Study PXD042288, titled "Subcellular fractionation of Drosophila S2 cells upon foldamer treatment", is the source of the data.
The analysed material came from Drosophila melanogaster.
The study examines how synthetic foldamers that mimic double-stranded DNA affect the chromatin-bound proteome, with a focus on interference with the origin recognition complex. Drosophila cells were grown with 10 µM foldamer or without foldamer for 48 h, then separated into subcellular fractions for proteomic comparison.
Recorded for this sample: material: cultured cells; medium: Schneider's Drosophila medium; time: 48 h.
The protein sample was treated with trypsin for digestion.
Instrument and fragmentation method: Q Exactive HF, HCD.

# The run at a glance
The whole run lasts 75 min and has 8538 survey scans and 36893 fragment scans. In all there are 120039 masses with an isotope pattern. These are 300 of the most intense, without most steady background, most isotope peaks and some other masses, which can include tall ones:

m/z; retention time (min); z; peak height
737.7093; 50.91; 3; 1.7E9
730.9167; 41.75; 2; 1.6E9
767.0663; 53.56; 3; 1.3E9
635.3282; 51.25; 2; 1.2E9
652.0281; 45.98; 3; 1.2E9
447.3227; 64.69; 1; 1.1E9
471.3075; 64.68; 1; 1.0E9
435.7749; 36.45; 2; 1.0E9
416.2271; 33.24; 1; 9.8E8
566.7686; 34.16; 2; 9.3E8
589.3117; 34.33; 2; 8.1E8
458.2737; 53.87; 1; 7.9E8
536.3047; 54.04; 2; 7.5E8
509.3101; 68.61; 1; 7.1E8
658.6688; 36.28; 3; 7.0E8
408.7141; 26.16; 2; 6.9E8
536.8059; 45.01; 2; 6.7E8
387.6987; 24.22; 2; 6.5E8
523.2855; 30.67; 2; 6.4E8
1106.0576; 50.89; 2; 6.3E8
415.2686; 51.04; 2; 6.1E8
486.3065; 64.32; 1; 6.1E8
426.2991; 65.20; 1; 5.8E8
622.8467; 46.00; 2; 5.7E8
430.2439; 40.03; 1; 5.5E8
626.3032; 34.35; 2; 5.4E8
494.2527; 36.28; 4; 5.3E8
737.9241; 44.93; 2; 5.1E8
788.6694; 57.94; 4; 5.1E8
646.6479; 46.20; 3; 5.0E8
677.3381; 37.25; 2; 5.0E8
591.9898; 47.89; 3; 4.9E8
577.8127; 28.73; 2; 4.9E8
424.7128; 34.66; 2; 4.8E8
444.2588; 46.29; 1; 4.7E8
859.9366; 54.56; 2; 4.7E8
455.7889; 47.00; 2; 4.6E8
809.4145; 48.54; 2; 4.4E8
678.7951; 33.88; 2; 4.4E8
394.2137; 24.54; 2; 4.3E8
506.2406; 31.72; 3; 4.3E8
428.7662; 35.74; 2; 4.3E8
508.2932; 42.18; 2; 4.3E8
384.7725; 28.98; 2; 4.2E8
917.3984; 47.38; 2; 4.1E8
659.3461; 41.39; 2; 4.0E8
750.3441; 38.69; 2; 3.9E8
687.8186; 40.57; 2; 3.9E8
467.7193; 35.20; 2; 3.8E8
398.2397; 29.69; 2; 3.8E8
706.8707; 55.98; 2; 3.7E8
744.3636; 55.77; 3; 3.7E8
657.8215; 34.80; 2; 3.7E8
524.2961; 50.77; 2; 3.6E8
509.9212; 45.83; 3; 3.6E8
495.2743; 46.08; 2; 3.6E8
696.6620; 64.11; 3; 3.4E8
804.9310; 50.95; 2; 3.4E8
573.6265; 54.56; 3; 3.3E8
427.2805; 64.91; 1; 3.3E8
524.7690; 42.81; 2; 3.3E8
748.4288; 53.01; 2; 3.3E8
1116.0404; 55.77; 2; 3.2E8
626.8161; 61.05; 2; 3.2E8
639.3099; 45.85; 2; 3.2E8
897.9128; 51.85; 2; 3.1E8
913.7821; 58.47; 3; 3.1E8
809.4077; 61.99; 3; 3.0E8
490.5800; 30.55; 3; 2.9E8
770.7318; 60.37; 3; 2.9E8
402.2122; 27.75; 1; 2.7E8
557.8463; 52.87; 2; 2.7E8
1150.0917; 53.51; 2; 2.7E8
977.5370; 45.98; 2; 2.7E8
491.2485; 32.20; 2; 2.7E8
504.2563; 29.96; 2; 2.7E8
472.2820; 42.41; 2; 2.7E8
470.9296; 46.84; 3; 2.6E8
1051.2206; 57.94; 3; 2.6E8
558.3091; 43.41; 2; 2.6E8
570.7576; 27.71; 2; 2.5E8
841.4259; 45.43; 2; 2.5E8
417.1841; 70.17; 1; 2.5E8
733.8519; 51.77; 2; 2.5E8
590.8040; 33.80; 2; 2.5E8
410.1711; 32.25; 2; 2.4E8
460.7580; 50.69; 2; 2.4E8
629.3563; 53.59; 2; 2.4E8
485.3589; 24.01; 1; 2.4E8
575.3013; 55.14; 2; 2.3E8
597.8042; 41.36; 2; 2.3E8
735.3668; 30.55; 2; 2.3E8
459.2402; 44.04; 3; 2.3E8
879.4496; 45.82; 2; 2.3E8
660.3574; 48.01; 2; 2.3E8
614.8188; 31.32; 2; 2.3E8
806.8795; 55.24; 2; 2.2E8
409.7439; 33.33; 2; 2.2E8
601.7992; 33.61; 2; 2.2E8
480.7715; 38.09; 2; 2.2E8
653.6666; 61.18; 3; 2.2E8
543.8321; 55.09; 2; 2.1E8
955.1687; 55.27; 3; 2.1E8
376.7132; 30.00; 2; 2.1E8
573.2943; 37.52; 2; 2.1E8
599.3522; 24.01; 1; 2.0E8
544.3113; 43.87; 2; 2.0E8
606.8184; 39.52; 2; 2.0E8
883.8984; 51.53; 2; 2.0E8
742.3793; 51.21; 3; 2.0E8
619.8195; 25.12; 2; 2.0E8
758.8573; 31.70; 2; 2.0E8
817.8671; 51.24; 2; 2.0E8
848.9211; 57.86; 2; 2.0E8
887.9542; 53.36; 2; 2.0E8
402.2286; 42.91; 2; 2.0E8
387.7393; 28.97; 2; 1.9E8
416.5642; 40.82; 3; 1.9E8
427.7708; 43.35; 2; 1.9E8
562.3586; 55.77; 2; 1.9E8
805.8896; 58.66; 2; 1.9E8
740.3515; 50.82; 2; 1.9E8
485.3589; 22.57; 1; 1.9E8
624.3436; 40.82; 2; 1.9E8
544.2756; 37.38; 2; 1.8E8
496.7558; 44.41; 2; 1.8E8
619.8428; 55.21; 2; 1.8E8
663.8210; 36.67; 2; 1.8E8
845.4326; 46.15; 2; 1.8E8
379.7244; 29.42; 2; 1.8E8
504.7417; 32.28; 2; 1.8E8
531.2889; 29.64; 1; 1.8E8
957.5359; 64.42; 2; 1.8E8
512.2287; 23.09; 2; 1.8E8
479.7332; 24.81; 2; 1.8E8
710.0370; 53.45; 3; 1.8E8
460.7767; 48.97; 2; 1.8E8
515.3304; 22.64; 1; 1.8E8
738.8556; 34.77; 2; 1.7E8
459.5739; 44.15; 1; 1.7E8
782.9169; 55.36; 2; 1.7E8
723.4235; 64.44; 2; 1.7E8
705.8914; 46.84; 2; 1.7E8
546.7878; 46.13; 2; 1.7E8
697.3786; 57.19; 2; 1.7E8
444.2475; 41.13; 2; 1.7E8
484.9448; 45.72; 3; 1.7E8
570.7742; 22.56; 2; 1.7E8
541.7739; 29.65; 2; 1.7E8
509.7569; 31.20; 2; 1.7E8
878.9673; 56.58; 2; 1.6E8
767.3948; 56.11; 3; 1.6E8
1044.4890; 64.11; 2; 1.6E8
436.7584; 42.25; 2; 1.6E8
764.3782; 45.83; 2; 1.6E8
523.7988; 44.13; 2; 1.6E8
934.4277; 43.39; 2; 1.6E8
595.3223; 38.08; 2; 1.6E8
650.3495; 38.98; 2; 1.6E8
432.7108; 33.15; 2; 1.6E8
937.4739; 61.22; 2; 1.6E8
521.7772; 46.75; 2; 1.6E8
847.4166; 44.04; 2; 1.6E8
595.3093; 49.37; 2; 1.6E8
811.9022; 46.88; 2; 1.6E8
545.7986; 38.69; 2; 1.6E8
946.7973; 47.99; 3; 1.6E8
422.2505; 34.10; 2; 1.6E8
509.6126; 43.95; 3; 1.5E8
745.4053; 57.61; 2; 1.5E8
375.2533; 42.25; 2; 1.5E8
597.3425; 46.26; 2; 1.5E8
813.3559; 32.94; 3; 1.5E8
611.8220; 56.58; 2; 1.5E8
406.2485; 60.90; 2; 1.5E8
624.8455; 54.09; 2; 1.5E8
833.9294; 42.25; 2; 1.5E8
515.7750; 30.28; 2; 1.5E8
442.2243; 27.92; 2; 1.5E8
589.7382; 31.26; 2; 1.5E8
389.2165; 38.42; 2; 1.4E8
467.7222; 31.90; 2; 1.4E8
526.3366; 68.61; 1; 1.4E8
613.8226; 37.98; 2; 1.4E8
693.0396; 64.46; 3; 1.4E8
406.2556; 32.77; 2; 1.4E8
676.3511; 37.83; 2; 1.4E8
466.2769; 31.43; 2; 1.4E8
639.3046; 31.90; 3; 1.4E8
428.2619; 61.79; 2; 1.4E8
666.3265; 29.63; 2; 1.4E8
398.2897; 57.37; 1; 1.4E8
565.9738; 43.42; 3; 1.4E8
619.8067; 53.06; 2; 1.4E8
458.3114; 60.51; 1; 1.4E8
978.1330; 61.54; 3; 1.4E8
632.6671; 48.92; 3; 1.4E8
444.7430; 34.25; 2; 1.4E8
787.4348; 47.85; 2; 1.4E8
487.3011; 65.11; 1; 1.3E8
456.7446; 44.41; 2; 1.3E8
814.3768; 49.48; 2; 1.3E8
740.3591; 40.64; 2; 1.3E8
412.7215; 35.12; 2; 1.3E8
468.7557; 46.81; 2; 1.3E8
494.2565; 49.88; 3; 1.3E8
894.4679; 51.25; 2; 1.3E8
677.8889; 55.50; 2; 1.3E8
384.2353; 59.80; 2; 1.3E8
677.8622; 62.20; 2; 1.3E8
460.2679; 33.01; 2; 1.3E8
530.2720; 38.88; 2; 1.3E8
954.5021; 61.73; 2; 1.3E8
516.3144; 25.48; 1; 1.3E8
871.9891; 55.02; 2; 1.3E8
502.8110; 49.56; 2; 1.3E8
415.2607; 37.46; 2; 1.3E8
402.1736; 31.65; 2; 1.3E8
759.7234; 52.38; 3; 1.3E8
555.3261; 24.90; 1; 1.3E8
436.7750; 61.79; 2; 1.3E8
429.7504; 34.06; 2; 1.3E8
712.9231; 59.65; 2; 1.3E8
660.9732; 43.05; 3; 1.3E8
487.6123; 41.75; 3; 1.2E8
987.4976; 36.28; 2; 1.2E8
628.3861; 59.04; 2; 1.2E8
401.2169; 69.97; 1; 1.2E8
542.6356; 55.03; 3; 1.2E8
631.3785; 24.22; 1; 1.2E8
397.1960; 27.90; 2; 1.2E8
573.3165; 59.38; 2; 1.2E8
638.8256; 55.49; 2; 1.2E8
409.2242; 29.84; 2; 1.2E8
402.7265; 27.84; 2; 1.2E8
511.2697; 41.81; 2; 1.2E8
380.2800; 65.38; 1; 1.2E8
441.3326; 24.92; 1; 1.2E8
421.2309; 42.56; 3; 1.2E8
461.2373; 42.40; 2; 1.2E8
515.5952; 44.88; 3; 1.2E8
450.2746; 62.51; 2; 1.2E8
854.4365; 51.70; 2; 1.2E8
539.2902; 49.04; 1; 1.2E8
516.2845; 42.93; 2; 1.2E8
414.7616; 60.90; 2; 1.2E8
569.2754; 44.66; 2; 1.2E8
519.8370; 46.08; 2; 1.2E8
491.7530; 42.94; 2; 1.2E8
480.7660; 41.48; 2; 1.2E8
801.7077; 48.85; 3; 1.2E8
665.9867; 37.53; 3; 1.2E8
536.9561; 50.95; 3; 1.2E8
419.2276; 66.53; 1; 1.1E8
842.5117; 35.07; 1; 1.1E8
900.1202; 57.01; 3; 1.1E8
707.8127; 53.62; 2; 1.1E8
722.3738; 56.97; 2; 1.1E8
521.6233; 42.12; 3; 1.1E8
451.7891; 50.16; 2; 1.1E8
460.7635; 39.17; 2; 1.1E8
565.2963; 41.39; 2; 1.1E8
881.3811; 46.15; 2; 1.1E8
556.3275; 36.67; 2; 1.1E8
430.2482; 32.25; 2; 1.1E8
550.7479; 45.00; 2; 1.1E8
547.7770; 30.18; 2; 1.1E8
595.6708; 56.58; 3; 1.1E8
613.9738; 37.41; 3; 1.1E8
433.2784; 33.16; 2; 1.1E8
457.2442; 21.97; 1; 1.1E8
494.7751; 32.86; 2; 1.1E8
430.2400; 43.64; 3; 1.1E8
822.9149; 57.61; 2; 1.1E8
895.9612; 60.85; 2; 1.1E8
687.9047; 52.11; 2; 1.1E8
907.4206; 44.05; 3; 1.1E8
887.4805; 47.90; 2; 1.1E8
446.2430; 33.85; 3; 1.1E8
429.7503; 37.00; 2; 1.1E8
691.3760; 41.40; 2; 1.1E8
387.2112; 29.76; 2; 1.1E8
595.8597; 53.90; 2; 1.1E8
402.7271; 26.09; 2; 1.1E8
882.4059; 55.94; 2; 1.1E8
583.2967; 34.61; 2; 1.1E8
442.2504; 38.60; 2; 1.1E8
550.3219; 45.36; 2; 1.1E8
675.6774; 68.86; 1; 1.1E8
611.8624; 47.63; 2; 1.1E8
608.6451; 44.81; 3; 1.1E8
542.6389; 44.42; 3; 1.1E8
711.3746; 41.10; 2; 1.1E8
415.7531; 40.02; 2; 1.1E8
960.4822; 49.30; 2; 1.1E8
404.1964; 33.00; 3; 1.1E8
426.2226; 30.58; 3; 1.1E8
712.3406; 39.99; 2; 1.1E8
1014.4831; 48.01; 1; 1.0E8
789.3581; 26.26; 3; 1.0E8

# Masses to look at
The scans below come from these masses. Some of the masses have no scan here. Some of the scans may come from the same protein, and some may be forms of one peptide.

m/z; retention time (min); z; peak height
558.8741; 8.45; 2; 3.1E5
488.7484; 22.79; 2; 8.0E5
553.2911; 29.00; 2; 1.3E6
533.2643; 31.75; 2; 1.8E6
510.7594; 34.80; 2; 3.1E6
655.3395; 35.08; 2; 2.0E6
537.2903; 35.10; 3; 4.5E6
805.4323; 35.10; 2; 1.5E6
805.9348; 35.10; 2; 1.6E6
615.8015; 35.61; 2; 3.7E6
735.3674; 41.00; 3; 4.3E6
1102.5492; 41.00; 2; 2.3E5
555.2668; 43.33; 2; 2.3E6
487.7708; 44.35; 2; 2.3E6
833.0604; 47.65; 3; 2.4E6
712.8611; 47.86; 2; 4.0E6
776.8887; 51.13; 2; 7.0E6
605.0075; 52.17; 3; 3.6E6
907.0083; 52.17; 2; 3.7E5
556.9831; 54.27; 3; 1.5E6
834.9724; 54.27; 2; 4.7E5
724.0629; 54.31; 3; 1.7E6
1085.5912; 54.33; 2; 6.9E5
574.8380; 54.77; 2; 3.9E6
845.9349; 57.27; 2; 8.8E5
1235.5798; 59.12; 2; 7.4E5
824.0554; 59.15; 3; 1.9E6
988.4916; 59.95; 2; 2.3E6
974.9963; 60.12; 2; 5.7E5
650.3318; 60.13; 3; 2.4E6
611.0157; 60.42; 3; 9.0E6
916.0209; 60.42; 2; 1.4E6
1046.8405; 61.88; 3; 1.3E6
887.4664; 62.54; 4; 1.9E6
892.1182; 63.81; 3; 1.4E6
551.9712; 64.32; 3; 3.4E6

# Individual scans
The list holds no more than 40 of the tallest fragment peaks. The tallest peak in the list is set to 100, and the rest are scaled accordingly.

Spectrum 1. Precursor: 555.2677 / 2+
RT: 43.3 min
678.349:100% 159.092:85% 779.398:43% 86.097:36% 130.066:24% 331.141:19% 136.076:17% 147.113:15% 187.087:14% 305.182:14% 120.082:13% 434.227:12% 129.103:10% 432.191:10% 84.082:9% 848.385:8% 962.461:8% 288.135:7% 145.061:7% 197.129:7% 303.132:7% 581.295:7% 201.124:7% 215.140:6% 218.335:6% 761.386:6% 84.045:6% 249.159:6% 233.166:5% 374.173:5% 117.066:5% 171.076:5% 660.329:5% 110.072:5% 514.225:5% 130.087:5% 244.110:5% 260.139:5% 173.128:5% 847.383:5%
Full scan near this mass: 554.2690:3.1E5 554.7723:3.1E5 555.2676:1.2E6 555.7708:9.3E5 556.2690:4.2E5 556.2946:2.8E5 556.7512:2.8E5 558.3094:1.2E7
Likeliest peptide: SGWTPFEGTK (99%)
Fragment ions: 147.113: y1 +K, 305.182: y3 +GT, 434.227: y4 +E, 581.295: y5 +F, 678.349: y6 +P, 779.398: y7 +T, 145.061: b2 +SG, 331.141: b3 +W, 432.191: b4 +T, 129.103: y1-H2O, 130.087: y1-NH3, 761.386: y7-H2O, 117.066: a2, 244.110: int GW, 260.139: int WT-CO, 288.135: int WT, 374.173: int PFE, 84.045: imm. E-H2O, 84.082: imm. K-NH3, 120.082: imm. F, 159.092: imm. W

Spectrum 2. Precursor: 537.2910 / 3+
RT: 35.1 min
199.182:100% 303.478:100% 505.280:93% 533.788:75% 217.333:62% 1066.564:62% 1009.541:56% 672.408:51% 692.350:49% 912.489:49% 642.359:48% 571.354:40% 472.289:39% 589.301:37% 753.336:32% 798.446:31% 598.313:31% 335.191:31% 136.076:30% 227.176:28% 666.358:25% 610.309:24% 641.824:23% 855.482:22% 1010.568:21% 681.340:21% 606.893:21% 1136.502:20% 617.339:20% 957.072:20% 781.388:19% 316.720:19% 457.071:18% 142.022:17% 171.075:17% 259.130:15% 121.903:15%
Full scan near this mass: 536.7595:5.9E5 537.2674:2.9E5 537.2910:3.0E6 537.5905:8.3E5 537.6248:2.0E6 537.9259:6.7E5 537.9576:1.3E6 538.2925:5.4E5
Likeliest peptide: LLTSEGPGGGVHGISTK (99%)
Fragment ions: 335.191: y3 +STK, 642.359: y6 +HGI, 798.446: y8 +GV, 855.482: y9 +G, 912.489: y10 +G, 1009.541: y11 +P, 505.280: y11++, 1066.564: y12 +G, 533.788: y12++, 598.313: y13++ +E, 641.824: y14++ +S, 692.350: y15++ +T, 227.176: b2 +LL, 589.301: y13-H2O++, 199.182: a2

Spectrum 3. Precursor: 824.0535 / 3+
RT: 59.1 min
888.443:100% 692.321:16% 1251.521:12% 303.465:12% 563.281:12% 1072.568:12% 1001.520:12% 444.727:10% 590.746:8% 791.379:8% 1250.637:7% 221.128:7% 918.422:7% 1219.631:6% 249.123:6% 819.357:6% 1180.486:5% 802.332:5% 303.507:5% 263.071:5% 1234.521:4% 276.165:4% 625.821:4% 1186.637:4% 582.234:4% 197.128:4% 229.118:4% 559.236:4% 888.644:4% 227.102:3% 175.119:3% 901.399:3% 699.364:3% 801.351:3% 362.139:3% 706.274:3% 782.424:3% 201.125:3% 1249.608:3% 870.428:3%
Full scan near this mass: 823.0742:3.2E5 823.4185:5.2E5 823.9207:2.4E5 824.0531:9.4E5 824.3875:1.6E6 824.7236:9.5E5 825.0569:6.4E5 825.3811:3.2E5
Likeliest peptide: VEDNTM(ox)IVM(ox)DAFALPVEGTETR (99%)
Fragment ions: 175.119: y1 +R, 276.165: y2 +T, 563.281: y5 +GTE, 692.321: y6 +E, 791.379: y7 +V, 888.443: y8 +P, 444.727: y8++, 1001.520: y9 +L, 1072.568: y10 +A, 1219.631: y11 +F, 229.118: b2 +VE, 559.236: b5 +DNT, 706.274: b6 +M(ox), 819.357: b7 +I, 918.422: b8 +V, 1180.486: b10 +M(ox)D, 1251.521: b11 +A, 870.428: y8-H2O, 801.351: b7-H2O, 802.332: b7-NH3, 901.399: b8-NH3, 201.125: a2, 197.128: int PV, 263.071: int M(ox)D, 362.139: int VM(ox)D

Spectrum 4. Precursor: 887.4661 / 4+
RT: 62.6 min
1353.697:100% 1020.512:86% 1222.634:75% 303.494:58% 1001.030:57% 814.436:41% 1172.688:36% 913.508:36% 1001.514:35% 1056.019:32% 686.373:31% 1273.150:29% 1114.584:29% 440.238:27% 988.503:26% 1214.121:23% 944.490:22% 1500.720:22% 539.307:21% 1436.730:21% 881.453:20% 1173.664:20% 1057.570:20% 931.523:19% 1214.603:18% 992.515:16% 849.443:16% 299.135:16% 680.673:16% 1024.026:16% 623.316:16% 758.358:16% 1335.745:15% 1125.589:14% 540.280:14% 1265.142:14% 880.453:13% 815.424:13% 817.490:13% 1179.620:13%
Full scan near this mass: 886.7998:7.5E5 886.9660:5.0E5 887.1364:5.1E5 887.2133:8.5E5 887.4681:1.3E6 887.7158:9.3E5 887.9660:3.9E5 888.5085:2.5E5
Likeliest peptide: LLTLYNVNLQYVAPNSLQM(ox)PDEVVQFVHQR selected as M+2 (90%)
Fragment ions: 440.238: y3 +HQR, 539.307: y4 +V, 686.373: y5 +F, 814.436: y6 +Q, 913.508: y7 +V, 1353.697: y11, 1500.720: y12 +M(ox), 1020.512: y17++, 680.673: y17+++, 1056.019: y18++ +A, 817.490: b7, 931.523: b8 +N, 1172.688: b10 +LQ, 1335.745: b11 +Y, 1436.730: y12-CH4SO, 988.503: y17-CH4SO++, 1024.026: y18-CH4SO++, 299.135: int PNS, 540.280: int PNSLQ

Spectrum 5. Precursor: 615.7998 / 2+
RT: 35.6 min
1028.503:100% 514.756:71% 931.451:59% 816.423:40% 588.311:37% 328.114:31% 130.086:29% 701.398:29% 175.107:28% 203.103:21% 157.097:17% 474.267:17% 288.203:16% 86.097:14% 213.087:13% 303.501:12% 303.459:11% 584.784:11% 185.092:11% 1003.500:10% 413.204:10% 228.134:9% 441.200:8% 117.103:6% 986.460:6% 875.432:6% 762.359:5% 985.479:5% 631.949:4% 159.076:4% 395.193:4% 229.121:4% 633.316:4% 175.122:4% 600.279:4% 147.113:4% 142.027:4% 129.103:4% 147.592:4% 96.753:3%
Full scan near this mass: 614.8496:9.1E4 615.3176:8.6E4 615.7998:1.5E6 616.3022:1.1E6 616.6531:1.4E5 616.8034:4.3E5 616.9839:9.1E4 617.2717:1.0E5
Likeliest peptide: TTPDDINGELR (99%)
Fragment ions: 175.122: y1 +R, 288.203: y2 +L, 474.267: y4 +GE, 588.311: y5 +N, 701.398: y6 +I, 816.423: y7 +D, 931.451: y8 +D, 1028.503: y9 +P, 514.756: y9++, 203.103: b2 +TT, 185.092: b2-H2O, 175.107: a2, 213.087: int PD, 228.134: int IN, 229.121: int DI, 328.114: int PDD, 441.200: int PDDI, 86.097: imm. L/I

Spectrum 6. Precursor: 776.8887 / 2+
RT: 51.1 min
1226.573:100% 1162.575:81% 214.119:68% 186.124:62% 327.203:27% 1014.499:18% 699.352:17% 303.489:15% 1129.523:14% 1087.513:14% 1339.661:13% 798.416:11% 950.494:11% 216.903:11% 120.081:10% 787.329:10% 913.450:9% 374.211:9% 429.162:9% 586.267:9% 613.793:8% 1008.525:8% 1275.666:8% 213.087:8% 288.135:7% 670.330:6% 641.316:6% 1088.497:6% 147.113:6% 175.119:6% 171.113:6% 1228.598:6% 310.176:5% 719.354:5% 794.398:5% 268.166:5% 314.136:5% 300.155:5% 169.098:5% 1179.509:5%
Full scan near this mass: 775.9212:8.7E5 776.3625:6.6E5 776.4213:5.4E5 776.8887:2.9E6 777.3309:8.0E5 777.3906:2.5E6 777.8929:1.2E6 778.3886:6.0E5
Likeliest peptide: NVLPDTDVLYM(ox)TR (99%)
Fragment ions: 175.119: y1 +R, 586.267: y4 +YM(ox)T, 699.352: y5 +L, 798.416: y6 +V, 913.450: y7 +D, 1014.499: y8 +T, 1129.523: y9 +D, 1226.573: y10 +P, 613.793: y10++, 1339.661: y11 +L, 670.330: y11++, 214.119: b2 +NV, 327.203: b3 +L, 1162.575: y10-CH4SO, 1275.666: y11-CH4SO, 310.176: b3-NH3, 950.494: b9-NH3, 186.124: a2, 213.087: int PD, 314.136: int PDT, 429.162: int PDTD, 641.316: int PDTDVL

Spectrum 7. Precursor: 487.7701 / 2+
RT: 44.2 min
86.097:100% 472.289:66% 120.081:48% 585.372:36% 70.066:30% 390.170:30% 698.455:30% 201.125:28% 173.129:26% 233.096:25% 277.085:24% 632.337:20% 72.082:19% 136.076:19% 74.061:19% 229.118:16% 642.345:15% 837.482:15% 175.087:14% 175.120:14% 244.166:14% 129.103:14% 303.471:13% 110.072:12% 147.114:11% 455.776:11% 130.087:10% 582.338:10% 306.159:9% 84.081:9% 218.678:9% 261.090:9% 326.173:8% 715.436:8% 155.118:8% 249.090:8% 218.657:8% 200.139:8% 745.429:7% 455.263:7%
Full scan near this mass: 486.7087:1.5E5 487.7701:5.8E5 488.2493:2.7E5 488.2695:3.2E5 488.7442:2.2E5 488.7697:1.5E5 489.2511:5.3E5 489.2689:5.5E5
Likeliest peptide: M(ox)ELLPSIR (95%)
Fragment ions: 175.120: y1 +R, 472.289: y4 +PSI, 585.372: y5 +L, 698.455: y6 +L, 277.085: b2 +M(ox)E, 390.170: b3 +L, 455.263: y4-NH3, 326.173: b3-CH4SO, 249.090: a2, 173.129: int SI-CO, 201.125: int SI, 70.066: imm. P, 86.097: imm. L/I

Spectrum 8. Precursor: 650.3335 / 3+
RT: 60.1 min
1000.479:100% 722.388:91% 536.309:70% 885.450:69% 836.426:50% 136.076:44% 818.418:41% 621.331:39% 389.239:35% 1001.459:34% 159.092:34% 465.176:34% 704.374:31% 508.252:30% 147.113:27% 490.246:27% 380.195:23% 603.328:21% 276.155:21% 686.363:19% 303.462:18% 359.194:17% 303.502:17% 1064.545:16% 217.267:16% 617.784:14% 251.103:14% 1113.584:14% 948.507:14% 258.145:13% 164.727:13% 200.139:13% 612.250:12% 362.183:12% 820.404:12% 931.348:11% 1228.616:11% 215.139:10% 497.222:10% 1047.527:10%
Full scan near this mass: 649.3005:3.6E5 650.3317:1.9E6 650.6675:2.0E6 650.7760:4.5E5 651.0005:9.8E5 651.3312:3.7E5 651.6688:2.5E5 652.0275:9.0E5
Likeliest peptide: ELHQLTNIDYWFLEK (99%)
Fragment ions: 147.113: y1 +K, 276.155: y2 +E, 389.239: y3 +L, 536.309: y4 +F, 885.450: y6 +YW, 1000.479: y7 +D, 380.195: b3 +ELH, 508.252: b4 +Q, 621.331: b5 +L, 722.388: b6 +T, 836.426: b7 +N, 1064.545: b9 +ID, 258.145: y2-H2O, 362.183: b3-H2O, 490.246: b4-H2O, 603.328: b5-H2O, 704.374: b6-H2O, 818.418: b7-H2O, 215.139: a2, 465.176: int DYW, 497.222: int YWF, 612.250: int DYWF, 136.076: imm. Y, 159.092: imm. W

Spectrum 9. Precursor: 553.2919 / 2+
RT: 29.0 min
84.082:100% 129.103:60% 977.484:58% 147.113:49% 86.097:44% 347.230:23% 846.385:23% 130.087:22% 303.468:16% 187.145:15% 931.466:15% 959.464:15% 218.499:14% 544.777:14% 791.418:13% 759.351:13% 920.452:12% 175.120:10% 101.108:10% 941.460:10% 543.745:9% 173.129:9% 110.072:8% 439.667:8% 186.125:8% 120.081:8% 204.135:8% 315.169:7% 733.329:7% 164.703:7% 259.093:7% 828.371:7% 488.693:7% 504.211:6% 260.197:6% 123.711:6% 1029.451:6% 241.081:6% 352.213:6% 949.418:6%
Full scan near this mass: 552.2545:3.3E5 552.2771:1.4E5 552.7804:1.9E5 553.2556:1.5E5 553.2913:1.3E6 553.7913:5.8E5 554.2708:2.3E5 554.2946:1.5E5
Likeliest peptide: KGESLEDSIK (99%)
Fragment ions: 147.113: y1 +K, 260.197: y2 +I, 347.230: y3 +S, 791.418: y7, 920.452: y8 +E, 977.484: y9 +G, 186.125: b2 +KG, 315.169: b3 +E, 759.351: b7, 846.385: b8 +S, 959.464: b9 +I, 129.103: y1-H2O, 130.087: y1-NH3, 828.371: b8-H2O, 941.460: b9-H2O, 101.108: a1, 544.777: precursor-NH3++, 84.082: imm. K-NH3, 86.097: imm. L/I

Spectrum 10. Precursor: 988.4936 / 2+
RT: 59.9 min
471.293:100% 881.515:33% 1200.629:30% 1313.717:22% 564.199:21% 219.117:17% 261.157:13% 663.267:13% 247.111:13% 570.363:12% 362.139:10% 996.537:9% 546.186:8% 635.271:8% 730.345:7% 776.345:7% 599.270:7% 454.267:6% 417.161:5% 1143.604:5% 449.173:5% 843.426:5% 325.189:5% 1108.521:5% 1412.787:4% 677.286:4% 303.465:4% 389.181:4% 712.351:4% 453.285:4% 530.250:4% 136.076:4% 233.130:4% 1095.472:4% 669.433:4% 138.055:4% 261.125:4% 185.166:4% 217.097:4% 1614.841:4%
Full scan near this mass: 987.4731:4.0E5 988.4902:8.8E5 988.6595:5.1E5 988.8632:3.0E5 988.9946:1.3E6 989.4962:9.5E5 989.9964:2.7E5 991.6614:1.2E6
Likeliest peptide: M(ox)VDSDVLGFDPDVVPLNK (90%)
Fragment ions: 261.157: y2 +NK, 471.293: y4 +PL, 570.363: y5 +V, 669.433: y6 +V, 881.515: y8 +PD, 996.537: y9 +D, 1143.604: y10 +F, 1200.629: y11 +G, 1313.717: y12 +L, 1412.787: y13 +V, 1614.841: y15 +SD, 247.111: b2 +M(ox)V, 362.139: b3 +D, 449.173: b4 +S, 564.199: b5 +D, 663.267: b6 +V, 776.345: b7 +L, 1095.472: b10 +GFD, 453.285: y4-H2O, 454.267: y4-NH3, 546.186: b5-H2O, 599.270: b6-CH4SO, 712.351: b7-CH4SO, 219.117: a2, 635.271: a6, 325.189: int PLN, 417.161: int VDSD

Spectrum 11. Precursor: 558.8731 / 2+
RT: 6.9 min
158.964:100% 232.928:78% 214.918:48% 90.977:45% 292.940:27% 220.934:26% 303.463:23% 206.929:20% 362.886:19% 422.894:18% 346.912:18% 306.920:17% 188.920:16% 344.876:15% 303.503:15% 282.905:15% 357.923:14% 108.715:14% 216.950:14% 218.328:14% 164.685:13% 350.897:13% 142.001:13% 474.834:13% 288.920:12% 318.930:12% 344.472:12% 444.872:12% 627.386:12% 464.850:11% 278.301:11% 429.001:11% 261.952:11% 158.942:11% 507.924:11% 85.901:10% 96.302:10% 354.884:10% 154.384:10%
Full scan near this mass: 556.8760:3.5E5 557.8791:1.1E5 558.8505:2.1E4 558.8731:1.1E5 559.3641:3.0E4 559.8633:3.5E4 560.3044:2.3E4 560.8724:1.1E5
Likeliest peptide: unidentified

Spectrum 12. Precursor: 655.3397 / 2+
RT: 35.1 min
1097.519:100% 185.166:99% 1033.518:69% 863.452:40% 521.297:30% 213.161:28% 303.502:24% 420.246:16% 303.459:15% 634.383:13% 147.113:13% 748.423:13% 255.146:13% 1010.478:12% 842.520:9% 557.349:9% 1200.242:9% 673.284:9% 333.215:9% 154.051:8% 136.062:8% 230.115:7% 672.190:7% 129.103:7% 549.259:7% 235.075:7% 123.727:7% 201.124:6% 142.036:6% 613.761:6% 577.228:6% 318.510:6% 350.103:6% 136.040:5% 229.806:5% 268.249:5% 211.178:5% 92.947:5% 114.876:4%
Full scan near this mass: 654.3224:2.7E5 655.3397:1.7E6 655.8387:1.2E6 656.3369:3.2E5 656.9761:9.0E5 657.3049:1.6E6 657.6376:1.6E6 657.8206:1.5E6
Likeliest peptide: VISM(ox)DNITSSVK (99%)
Fragment ions: 147.113: y1 +K, 333.215: y3 +SV, 420.246: y4 +S, 521.297: y5 +T, 634.383: y6 +I, 748.423: y7 +N, 863.452: y8 +D, 1010.478: y9 +M(ox), 1097.519: y10 +S, 549.259: y10++, 213.161: b2 +VI, 129.103: y1-H2O, 1033.518: y10-CH4SO, 185.166: a2, 201.124: int IS, 235.075: int SM(ox), 350.103: int SM(ox)D

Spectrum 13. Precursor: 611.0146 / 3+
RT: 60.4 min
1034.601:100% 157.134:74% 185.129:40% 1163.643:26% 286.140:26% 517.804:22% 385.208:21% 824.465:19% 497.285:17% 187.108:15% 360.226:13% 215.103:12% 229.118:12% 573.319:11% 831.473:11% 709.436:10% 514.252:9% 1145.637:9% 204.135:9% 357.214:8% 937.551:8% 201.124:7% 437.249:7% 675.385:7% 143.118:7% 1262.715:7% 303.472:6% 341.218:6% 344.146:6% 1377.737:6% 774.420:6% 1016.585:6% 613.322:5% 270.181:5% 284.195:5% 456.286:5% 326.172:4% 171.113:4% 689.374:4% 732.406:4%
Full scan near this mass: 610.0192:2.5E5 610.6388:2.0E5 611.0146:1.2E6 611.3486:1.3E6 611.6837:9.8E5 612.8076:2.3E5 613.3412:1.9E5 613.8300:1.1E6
Likeliest peptide: AIVGLDVEPLDVLHGVGK (99%)
Fragment ions: 204.135: y2 +GK, 360.226: y4 +GV, 497.285: y5 +H, 709.436: y7 +VL, 824.465: y8 +D, 937.551: y9 +L, 1034.601: y10 +P, 517.804: y10++, 1163.643: y11 +E, 1262.715: y12 +V, 1377.737: y13 +D, 689.374: y13++, 774.420: y15++ +GL, 185.129: b2 +AI, 284.195: b3 +V, 341.218: b4 +G, 187.108: y2-NH3, 1016.585: y10-H2O, 1145.637: y11-H2O, 573.319: y11-H2O++, 157.134: a2, 143.118: int GL-CO, 171.113: int GL, 201.124: int LD-CO, 215.103: int DV, 229.118: int LD, 270.181: int IVG, 286.140: int GLD, 326.172: int VEP, 344.146: int DVE, 385.208: int VGLD, 675.385: int PLDVLH

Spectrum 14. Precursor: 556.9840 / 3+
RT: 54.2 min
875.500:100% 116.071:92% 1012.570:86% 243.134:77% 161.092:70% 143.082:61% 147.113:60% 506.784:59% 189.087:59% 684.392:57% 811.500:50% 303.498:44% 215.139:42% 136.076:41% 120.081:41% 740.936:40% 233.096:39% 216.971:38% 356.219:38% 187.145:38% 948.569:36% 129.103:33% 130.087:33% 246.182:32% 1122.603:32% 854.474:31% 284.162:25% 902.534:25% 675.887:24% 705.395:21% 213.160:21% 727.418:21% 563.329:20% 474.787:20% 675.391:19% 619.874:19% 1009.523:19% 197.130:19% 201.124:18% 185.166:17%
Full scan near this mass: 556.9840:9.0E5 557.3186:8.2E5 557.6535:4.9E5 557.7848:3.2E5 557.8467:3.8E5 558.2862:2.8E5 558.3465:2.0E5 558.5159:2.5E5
Likeliest peptide: STIELIHGLM(ox)AQIVK (99%)
Fragment ions: 147.113: y1 +K, 246.182: y2 +V, 705.395: y6, 875.500: y8 +GL, 1012.570: y9 +H, 506.784: y9++, 563.329: y10++ +I, 619.874: y11++ +L, 684.392: y12++ +E, 740.936: y13++ +I, 189.087: b2 +ST, 129.103: y1-H2O, 130.087: y1-NH3, 948.569: y9-CH4SO, 474.787: y9-CH4SO++, 675.391: y12-H2O++, 675.887: y12-NH3++, 284.162: b3-H2O, 161.092: a2, 185.166: int IV-CO, 187.145: int TI-CO, 197.130: int TI-H2O, 213.160: int IV, 215.139: int TI, 243.134: int IE, 356.219: int IEL

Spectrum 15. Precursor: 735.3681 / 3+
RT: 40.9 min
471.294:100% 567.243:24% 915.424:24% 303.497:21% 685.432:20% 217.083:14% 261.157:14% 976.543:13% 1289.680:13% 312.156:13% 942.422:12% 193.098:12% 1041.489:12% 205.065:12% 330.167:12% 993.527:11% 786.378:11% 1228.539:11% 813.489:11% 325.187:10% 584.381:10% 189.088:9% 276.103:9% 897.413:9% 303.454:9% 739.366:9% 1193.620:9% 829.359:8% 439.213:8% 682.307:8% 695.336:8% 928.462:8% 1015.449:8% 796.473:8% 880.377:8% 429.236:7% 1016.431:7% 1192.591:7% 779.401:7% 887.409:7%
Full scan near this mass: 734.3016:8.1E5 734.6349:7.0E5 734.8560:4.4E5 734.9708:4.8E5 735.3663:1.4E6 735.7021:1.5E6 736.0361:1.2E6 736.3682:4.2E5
Likeliest peptide: GYKPPNEEPSEYQTIPLNK (99%)
Fragment ions: 261.157: y2 +NK, 471.294: y4 +PL, 584.381: y5 +I, 685.432: y6 +T, 813.489: y7 +Q, 976.543: y8 +Y, 1289.680: y11 +PSE, 928.462: y16++, 786.378: b7, 915.424: b8 +E, 1228.539: b11 +PSE, 897.413: b8-H2O, 193.098: a2, 189.088: int SE-CO, 217.083: int SE, 325.187: int PLN, 567.243: int PPNEE
Probably mixed in: VTEVVIM(ox)YDQEK, 2+, precursor 735.37. Ions: 330.167: b3, 429.236: b4, 682.307: y5, 942.422: y7

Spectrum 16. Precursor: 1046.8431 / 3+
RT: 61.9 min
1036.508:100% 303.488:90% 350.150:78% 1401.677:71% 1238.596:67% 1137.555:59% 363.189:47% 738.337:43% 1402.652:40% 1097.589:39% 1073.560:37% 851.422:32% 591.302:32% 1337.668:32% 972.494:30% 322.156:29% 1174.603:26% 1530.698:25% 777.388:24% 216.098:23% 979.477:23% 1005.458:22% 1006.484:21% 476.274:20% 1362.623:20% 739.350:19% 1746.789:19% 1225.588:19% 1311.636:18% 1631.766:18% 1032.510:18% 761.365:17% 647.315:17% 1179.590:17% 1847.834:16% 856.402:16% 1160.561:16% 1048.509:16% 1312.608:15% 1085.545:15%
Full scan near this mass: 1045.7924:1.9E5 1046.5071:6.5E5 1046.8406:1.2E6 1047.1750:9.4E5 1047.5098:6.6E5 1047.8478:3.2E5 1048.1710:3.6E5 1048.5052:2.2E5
Likeliest peptide: YWVNTLGSSGLLTNTEYTTGQIM(ox)DLSEK selected as M+1 (65%); or YWVNTLGSSGLLTN(deam)TEYTTGQIM(ox)DLSEK (30%)
Deamidation and a 13C precursor both add about 1 Da.
Fragment ions (first sequence): 363.189: y3 +SEK, 476.274: y4 +L, 591.302: y5 +D, 738.337: y6 +M(ox), 851.422: y7 +I, 979.477: y8 +Q, 1036.508: y9 +G, 1137.555: y10 +T, 1238.596: y11 +T, 1401.677: y12 +Y, 1530.698: y13 +E, 1631.766: y14 +T, 350.150: b2 +YW, 777.388: b6, 1073.560: y10-CH4SO, 1174.603: y11-CH4SO, 1337.668: y12-CH4SO, 1160.561: b11-H2O, 322.156: a2, 216.098: int NT

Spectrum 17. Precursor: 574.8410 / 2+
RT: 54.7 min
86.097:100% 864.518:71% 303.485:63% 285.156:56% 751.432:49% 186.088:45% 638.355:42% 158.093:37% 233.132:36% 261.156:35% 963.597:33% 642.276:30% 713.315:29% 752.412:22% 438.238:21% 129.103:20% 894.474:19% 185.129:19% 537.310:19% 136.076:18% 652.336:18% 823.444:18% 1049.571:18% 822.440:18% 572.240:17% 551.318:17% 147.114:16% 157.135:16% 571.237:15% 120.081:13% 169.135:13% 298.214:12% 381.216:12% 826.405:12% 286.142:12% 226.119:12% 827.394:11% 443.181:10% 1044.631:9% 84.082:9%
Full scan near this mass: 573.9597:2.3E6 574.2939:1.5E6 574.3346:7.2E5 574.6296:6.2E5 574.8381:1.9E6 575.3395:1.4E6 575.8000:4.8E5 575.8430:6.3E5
Likeliest peptide: NAVLLSIGSFK (90%)
Fragment ions: 147.114: y1 +K, 381.216: y3 +SF, 438.238: y4 +G, 551.318: y5 +I, 638.355: y6 +S, 751.432: y7 +L, 864.518: y8 +L, 963.597: y9 +V, 186.088: b2 +NA, 285.156: b3 +V, 129.103: y1-H2O, 158.093: a2, 84.082: imm. K-NH3, 86.097: imm. L/I, 120.081: imm. F

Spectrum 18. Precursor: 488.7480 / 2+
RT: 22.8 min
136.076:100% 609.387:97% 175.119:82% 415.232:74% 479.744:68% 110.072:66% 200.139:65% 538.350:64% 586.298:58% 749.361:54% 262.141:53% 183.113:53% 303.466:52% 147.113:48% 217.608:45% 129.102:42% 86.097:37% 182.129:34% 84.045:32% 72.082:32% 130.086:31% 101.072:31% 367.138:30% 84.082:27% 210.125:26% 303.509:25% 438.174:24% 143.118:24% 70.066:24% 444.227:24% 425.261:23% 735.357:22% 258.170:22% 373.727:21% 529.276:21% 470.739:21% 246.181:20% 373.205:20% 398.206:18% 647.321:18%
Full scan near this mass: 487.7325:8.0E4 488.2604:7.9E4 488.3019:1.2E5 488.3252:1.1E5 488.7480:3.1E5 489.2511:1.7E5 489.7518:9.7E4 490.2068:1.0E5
Likeliest peptide: QVYGNPNGK (99%)
Fragment ions: 147.113: y1 +K, 415.232: y4 +PNG, 529.276: y5 +N, 586.298: y6 +G, 749.361: y7 +Y, 129.102: y1-H2O, 130.086: y1-NH3, 398.206: y4-NH3, 210.125: b2-H2O, 101.072: a1, 200.139: a2, 479.744: precursor-H2O++, 70.066: imm. P, 72.082: imm. V, 84.045: imm. Q-NH3, 84.082: imm. K-NH3, 136.076: imm. Y

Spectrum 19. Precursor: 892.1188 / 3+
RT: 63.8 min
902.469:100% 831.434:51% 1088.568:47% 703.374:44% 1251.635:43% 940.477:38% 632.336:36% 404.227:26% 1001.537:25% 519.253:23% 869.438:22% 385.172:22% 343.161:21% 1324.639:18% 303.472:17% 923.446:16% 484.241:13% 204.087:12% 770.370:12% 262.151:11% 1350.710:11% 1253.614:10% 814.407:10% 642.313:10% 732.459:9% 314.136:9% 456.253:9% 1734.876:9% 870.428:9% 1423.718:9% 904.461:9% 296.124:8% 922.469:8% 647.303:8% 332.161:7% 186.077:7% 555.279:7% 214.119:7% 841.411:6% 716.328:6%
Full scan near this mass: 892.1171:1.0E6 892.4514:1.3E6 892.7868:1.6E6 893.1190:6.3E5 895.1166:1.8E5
Likeliest peptide: VNEIGEQVAPSEAVYSVAQALDAASR (99%)
Fragment ions: 262.151: y2 +SR, 404.227: y4 +AA, 519.253: y5 +D, 632.336: y6 +L, 703.374: y7 +A, 831.434: y8 +Q, 902.469: y9 +A, 1001.537: y10 +V, 1088.568: y11 +S, 1251.635: y12 +Y, 1350.710: y13 +V, 1734.876: y17, 214.119: b2 +VN, 343.161: b3 +E, 456.253: b4 +I, 642.313: b6 +GE, 770.370: b7 +Q, 869.438: b8 +V, 940.477: b9 +A, 1253.614: b12 +PSE, 1324.639: b13 +A, 1423.718: b14 +V, 814.407: y8-NH3, 922.469: b9-H2O, 923.446: b9-NH3, 296.124: int PSE-H2O, 314.136: int PSE, 385.172: int APSE, 484.241: int PSEAV, 647.303: int PSEAVY

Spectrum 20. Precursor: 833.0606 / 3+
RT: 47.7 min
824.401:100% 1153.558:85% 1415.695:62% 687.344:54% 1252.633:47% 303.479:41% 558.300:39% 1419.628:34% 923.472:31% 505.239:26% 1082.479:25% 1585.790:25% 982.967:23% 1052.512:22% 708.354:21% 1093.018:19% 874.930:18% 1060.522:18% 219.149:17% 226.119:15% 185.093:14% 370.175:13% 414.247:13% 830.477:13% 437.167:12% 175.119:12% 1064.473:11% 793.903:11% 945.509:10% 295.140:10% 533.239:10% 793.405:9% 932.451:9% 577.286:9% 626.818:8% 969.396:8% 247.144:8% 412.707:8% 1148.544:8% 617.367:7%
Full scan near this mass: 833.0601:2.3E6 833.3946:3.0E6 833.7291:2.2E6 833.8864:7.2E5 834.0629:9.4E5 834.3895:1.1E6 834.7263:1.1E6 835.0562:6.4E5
Likeliest peptide: SPQGYTDYGIYVTEVHEGSPAAR (99%)
Fragment ions: 175.119: y1 +R, 414.247: y4 +PAA, 558.300: y6 +GS, 687.344: y7 +E, 824.401: y8 +H, 412.707: y8++, 923.472: y9 +V, 1052.512: y10 +E, 1153.558: y11 +T, 577.286: y11++, 1252.633: y12 +V, 626.818: y12++, 1415.695: y13 +Y, 708.354: y13++, 1585.790: y15 +GI, 793.405: y15++, 874.930: y16++ +Y, 932.451: y17++ +D, 982.967: y18++ +T, 1093.018: y20++ +GY, 185.093: b2 +SP, 370.175: b4 +QG, 533.239: b5 +Y, 969.396: b9, 1082.479: b10 +I, 1148.544: y21-NH3++, 295.140: b3-H2O, 1064.473: b10-H2O, 505.239: a5, 226.119: int PQ, 437.167: int GYTD, 793.903: y15++ iso1
Probably mixed in: FVDDEDDGGVELTVR, 2+, precursor 833.38. Ions: 247.144: b2, 617.367: y5, 830.477: y8, 945.509: y9, 1419.628: y13

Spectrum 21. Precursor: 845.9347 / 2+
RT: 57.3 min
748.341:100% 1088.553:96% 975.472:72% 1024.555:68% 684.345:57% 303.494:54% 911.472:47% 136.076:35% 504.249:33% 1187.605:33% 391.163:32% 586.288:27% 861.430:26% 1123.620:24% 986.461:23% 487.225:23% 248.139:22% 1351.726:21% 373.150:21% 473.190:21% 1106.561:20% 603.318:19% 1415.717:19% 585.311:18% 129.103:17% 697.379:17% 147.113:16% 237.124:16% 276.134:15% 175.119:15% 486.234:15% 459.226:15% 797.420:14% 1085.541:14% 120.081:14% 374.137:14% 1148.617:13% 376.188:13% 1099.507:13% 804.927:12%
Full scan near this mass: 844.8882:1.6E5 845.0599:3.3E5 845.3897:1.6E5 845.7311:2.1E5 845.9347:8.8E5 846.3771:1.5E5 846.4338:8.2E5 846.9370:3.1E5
Likeliest peptide: QFDLVINLPM(ox)SGGGAR (99%)
Fragment ions: 175.119: y1 +R, 748.341: y8, 861.430: y9 +L, 975.472: y10 +N, 1088.553: y11 +I, 1415.717: y14 +DLV, 276.134: b2 +QF, 391.163: b3 +D, 504.249: b4 +L, 603.318: b5 +V, 1187.605: b10, 684.345: y8-CH4SO, 911.472: y10-CH4SO, 1024.555: y11-CH4SO, 1123.620: y12-CH4SO, 373.150: b3-H2O, 374.137: b3-NH3, 486.234: b4-H2O, 487.225: b4-NH3, 585.311: b5-H2O, 586.288: b5-NH3, 248.139: a2, 376.188: int FDL, 120.081: imm. F

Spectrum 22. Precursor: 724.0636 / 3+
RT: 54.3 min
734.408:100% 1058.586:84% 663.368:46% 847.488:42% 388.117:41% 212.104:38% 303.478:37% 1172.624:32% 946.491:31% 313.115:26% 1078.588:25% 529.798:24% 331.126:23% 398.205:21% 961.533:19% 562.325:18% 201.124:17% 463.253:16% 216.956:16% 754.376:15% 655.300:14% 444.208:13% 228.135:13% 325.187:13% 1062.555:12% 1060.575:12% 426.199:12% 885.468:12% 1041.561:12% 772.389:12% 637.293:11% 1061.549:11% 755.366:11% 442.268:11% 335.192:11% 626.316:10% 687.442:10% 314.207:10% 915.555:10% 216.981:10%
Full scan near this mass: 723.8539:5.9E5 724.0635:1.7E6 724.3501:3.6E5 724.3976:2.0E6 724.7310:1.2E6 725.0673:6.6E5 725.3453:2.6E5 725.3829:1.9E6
Likeliest peptide: ESNIQTVLINPNIATVQTSK (99%)
Fragment ions: 335.192: y3 +TSK, 463.253: y4 +Q, 562.325: y5 +V, 663.368: y6 +T, 734.408: y7 +A, 847.488: y8 +I, 961.533: y9 +N, 1058.586: y10 +P, 529.798: y10++, 1172.624: y11 +N, 331.126: b3 +ESN, 444.208: b4 +I, 772.389: b7 +QTV, 885.468: b8 +L, 1041.561: y10-NH3, 313.115: b3-H2O, 426.199: b4-H2O, 655.300: b6-H2O, 754.376: b7-H2O, 755.366: b7-NH3, 201.124: int TV, 212.104: int NP, 228.135: int NI, 314.207: int TVL, 325.187: int INP, 442.268: int IQTV

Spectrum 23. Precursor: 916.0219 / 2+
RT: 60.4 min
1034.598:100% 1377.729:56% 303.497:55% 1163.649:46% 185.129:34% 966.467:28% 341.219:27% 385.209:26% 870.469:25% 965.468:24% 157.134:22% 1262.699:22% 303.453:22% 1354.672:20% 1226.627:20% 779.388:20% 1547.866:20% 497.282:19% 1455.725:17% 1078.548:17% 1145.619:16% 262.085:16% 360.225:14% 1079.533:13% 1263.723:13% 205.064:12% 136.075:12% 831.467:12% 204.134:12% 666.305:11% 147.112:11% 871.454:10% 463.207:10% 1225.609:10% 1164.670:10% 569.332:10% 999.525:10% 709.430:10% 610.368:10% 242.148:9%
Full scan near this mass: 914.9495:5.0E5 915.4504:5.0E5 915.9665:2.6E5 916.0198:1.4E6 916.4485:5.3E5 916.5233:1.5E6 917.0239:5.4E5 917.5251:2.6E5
The same neutral mass as scan 13, in a different charge state and at about the same time. Recurring here: scan 13's y2, y4, y5, y7, y10, y11, y12 and y13.
Likeliest peptide: AIVGLDVEPLDVLHGVGK (99%)
Fragment ions: 147.112: y1 +K, 204.134: y2 +G, 360.225: y4 +GV, 497.282: y5 +H, 610.368: y6 +L, 709.430: y7 +V, 1034.598: y10 +PLD, 1163.649: y11 +E, 1262.699: y12 +V, 1377.729: y13 +D, 1547.866: y15 +GL, 185.129: b2 +AI, 341.219: b4 +VG, 569.332: b6 +LD, 1145.619: y11-H2O, 157.134: a2, 385.209: int VGLD

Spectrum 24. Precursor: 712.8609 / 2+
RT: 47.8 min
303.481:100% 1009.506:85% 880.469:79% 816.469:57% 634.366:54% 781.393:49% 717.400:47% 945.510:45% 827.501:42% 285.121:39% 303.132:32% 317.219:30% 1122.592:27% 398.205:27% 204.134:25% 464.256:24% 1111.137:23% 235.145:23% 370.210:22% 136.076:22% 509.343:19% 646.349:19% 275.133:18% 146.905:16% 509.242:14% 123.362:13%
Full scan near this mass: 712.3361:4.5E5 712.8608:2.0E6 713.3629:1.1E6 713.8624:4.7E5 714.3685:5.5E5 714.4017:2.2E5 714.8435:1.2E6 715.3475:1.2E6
Likeliest peptide: SGGTLEVM(ox)GLM(ox)LGK (99%)
Fragment ions: 204.134: y2 +GK, 317.219: y3 +L, 464.256: y4 +M(ox), 634.366: y6 +GL, 781.393: y7 +M(ox), 880.469: y8 +V, 1009.506: y9 +E, 1122.592: y10 +L, 303.132: b4, 717.400: y7-CH4SO, 816.469: y8-CH4SO, 945.510: y9-CH4SO, 285.121: b4-H2O, 398.205: b5-H2O, 275.133: a4

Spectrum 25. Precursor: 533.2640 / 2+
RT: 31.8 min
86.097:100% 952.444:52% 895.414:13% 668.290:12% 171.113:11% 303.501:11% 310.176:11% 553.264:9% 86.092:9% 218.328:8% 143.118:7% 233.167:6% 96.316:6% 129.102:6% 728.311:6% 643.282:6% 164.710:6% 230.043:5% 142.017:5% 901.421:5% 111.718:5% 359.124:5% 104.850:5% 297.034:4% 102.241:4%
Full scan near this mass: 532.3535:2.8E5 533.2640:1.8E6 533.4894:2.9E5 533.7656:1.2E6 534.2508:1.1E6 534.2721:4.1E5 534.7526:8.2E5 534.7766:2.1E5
Likeliest peptide: IGGGIDQDYK (99%)
Fragment ions: 310.176: y2 +YK, 553.264: y4 +QD, 668.290: y5 +D, 895.414: y8 +GGI, 952.444: y9 +G, 171.113: b2 +IG, 129.102: y1-H2O, 143.118: a2, 86.097: imm. L/I

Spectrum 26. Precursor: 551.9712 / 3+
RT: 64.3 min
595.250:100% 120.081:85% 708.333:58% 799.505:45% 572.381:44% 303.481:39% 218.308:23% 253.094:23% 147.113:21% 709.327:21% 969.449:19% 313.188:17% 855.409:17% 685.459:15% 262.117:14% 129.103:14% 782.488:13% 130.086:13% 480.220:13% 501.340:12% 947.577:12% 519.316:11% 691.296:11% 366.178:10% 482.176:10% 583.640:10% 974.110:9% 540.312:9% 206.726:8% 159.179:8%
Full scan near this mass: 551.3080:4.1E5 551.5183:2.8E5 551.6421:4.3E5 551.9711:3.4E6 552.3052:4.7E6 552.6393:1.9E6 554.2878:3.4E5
Likeliest peptide: DHLNDIFNLAQLLK (99%)
Fragment ions: 147.113: y1 +K, 501.340: y4 +QLL, 572.381: y5 +A, 685.459: y6 +L, 799.505: y7 +N, 253.094: b2 +DH, 366.178: b3 +L, 480.220: b4 +N, 595.250: b5 +D, 708.333: b6 +I, 855.409: b7 +F, 969.449: b8 +N, 129.103: y1-H2O, 130.086: y1-NH3, 262.117: int FN, 313.188: int LAQ, 120.081: imm. F

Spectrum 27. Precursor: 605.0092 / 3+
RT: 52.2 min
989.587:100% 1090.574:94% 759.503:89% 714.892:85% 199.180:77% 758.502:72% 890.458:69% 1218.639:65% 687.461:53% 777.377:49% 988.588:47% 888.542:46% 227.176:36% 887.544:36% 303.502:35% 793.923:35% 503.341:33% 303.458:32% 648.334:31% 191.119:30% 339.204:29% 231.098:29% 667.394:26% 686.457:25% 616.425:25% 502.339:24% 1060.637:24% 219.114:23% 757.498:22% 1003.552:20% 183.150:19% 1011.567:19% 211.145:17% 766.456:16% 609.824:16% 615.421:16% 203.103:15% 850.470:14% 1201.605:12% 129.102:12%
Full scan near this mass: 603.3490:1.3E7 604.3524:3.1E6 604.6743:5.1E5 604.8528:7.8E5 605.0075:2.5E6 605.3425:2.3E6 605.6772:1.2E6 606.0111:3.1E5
Likeliest peptide: ILGTPIQSIIETEDRK (99%)
Fragment ions: 648.334: y5, 777.377: y6 +E, 890.458: y7 +I, 1003.552: y8 +I, 1090.574: y9 +S, 1218.639: y10 +Q, 609.824: y10++, 714.892: y12++ +PI, 793.923: y14++ +GT, 850.470: y15++ +L, 227.176: b2 +IL, 129.102: y1-H2O, 1201.605: y10-NH3, 199.180: a2, 339.204: int PIQ

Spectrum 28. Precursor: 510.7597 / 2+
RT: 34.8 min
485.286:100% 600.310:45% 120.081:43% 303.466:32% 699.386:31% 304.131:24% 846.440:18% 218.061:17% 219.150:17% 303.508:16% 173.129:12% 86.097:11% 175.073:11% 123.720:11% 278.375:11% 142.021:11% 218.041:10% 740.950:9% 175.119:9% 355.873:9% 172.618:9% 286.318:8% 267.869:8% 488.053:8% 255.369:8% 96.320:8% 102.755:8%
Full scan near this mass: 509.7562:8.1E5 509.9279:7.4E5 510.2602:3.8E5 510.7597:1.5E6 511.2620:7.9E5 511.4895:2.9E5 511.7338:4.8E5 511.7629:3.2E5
Likeliest peptide: SSFVDPNVR (99%)
Fragment ions: 175.119: y1 +R, 485.286: y4 +PNV, 600.310: y5 +D, 699.386: y6 +V, 846.440: y7 +F, 175.073: b2 +SS, 304.131: b3-H2O, 120.081: imm. F

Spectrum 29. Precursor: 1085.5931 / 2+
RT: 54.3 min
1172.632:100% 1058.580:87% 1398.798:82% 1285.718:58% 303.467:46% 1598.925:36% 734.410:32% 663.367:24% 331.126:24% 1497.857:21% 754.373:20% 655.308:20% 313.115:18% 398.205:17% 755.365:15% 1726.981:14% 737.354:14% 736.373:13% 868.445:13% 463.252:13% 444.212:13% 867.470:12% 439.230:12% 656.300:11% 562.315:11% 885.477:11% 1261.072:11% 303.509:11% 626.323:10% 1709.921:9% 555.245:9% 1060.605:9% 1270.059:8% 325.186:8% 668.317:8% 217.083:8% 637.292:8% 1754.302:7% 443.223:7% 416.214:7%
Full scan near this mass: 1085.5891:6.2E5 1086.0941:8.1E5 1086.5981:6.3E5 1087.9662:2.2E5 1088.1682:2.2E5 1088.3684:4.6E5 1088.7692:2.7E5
Same neutral mass as scan 22, at another charge and at about the same time. The peaks in common include scan 22's b4, b8, y4, y5, y6, y7, y10 and y11.
Likeliest peptide: ESNIQTVLINPNIATVQTSK (99%)
Fragment ions: 463.252: y4, 562.315: y5 +V, 663.367: y6 +T, 734.410: y7 +A, 1058.580: y10 +PNI, 1172.632: y11 +N, 1285.718: y12 +I, 1398.798: y13 +L, 1497.857: y14 +V, 1598.925: y15 +T, 1726.981: y16 +Q, 217.083: b2 +ES, 331.126: b3 +N, 444.212: b4 +I, 885.477: b8, 1709.921: y16-NH3, 313.115: b3-H2O, 555.245: b5-NH3, 655.308: b6-H2O, 656.300: b6-NH3, 754.373: b7-H2O, 755.365: b7-NH3, 867.470: b8-H2O, 868.445: b8-NH3, 416.214: a4, 325.186: int INP, 439.230: int INPN, 443.223: int SNIQ

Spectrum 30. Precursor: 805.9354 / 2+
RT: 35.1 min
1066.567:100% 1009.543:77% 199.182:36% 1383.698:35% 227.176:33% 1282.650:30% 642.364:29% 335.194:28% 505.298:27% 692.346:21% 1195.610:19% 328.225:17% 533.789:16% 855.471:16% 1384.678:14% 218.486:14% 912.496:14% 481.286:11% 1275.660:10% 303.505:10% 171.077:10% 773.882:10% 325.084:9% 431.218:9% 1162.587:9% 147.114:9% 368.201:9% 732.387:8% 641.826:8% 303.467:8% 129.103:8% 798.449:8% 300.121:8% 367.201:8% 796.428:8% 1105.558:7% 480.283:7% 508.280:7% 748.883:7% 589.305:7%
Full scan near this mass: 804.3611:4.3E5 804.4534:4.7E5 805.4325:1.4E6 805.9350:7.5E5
Likeliest peptide: LLTSEGPGGGVHGISTK selected as M+1 (99%)
Fragment ions: 147.114: y1 +K, 335.194: y3 +ST, 505.298: y5 +GI, 642.364: y6 +H, 798.449: y8 +GV, 855.471: y9 +G, 912.496: y10 +G, 1009.543: y11 +P, 1066.567: y12 +G, 533.789: y12++, 1195.610: y13 +E, 1282.650: y14 +S, 641.826: y14++, 1383.698: y15 +T, 692.346: y15++, 748.883: y16++ +L, 227.176: b2 +LL, 328.225: b3 +T, 1105.558: b12, 1162.587: b13 +G, 1275.660: b14 +I, 732.387: b16++ +ST, 129.103: y1-H2O, 589.305: y13-H2O++, 199.182: a2, 796.428: precursor-H2O++, 431.218: int LTSE

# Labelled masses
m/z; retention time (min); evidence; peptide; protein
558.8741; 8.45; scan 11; no label; -
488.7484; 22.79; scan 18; QVYGNPNGK; r
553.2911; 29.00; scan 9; KGESLEDSIK; r
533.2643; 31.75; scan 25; IGGGIDQDYK; GEO05053p1 (Q9W0P4)
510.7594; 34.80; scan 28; SSFVDPNVR; r
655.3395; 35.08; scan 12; VISM(ox)DNITSSVK; r
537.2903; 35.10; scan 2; LLTSEGPGGGVHGISTK; r
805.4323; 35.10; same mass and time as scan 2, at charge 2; LLTSEGPGGGVHGISTK; r
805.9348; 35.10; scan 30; LLTSEGPGGGVHGISTK selected as M+1; r
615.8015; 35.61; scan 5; TTPDDINGELR; r
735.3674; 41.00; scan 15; GYKPPNEEPSEYQTIPLNK; CSN5
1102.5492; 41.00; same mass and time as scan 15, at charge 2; GYKPPNEEPSEYQTIPLNK; CSN5
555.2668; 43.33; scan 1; SGWTPFEGTK; r
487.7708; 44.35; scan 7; M(ox)ELLPSIR; r
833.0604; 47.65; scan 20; SPQGYTDYGIYVTEVHEGSPAAR; GEO05053p1 (Q9W0P4)
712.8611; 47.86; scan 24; SGGTLEVM(ox)GLM(ox)LGK; CSN5
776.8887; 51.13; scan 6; NVLPDTDVLYM(ox)TR; r
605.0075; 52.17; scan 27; ILGTPIQSIIETEDRK; r
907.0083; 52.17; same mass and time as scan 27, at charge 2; ILGTPIQSIIETEDRK; r
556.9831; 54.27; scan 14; STIELIHGLM(ox)AQIVK; CSN5
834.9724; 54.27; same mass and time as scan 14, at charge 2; STIELIHGLM(ox)AQIVK; CSN5
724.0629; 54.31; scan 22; ESNIQTVLINPNIATVQTSK; r
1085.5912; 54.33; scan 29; ESNIQTVLINPNIATVQTSK; r
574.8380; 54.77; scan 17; NAVLLSIGSFK; r
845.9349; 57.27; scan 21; QFDLVINLPM(ox)SGGGAR; r
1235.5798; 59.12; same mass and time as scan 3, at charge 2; VEDNTM(ox)IVM(ox)DAFALPVEGTETR; CSN5
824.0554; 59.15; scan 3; VEDNTM(ox)IVM(ox)DAFALPVEGTETR; CSN5
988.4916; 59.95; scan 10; M(ox)VDSDVLGFDPDVVPLNK; r
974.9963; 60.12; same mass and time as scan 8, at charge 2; ELHQLTNIDYWFLEK; r
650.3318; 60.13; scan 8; ELHQLTNIDYWFLEK; r
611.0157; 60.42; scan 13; AIVGLDVEPLDVLHGVGK; r
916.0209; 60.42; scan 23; AIVGLDVEPLDVLHGVGK; r
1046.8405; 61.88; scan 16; YWVNTLGSSGLLTNTEYTTGQIM(ox)DLSEK selected as M+1 (uncertain); CSN5
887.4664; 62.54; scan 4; LLTLYNVNLQYVAPNSLQM(ox)PDEVVQFVHQR selected as M+2; r
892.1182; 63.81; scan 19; VNEIGEQVAPSEAVYSVAQALDAASR; r
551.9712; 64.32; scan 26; DHLNDIFNLAQLLK; r

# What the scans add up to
- Scans 1, 2, 4, 5, 6, 7, 8, 9, 10, 12, 13, 17, 18, 19, 21, 22, 23, 26, 27, 28, 29 and 30: 19 peptides of Multifunctional protein r (r, P05990). These scans cover residues 164-172, 184-192, 435-454, 511-526, 532-557, 793-810, 840-854, 1255-1272, 1327-1337, 1340-1347, 1383-1393, 1403-1418, 1784-1793, 1853-1869, 1929-1942, 1986-2007, 2088-2117 and 2129-2141 of its 2224 residues.
- Scans 3, 14, 15, 16 and 24: 5 peptides of COP9 signalosome complex subunit 5 (CSN5, Q9XZ58). These scans cover residues 68-103, 189-207, 242-269 and 302-316 of its 327 residues.
- Scans 20 and 25: 2 peptides of GEO05053p1 (BcDNA:LD06317, Q9W0P4). These scans cover residues 43-52 and 54-76 of its 123 residues.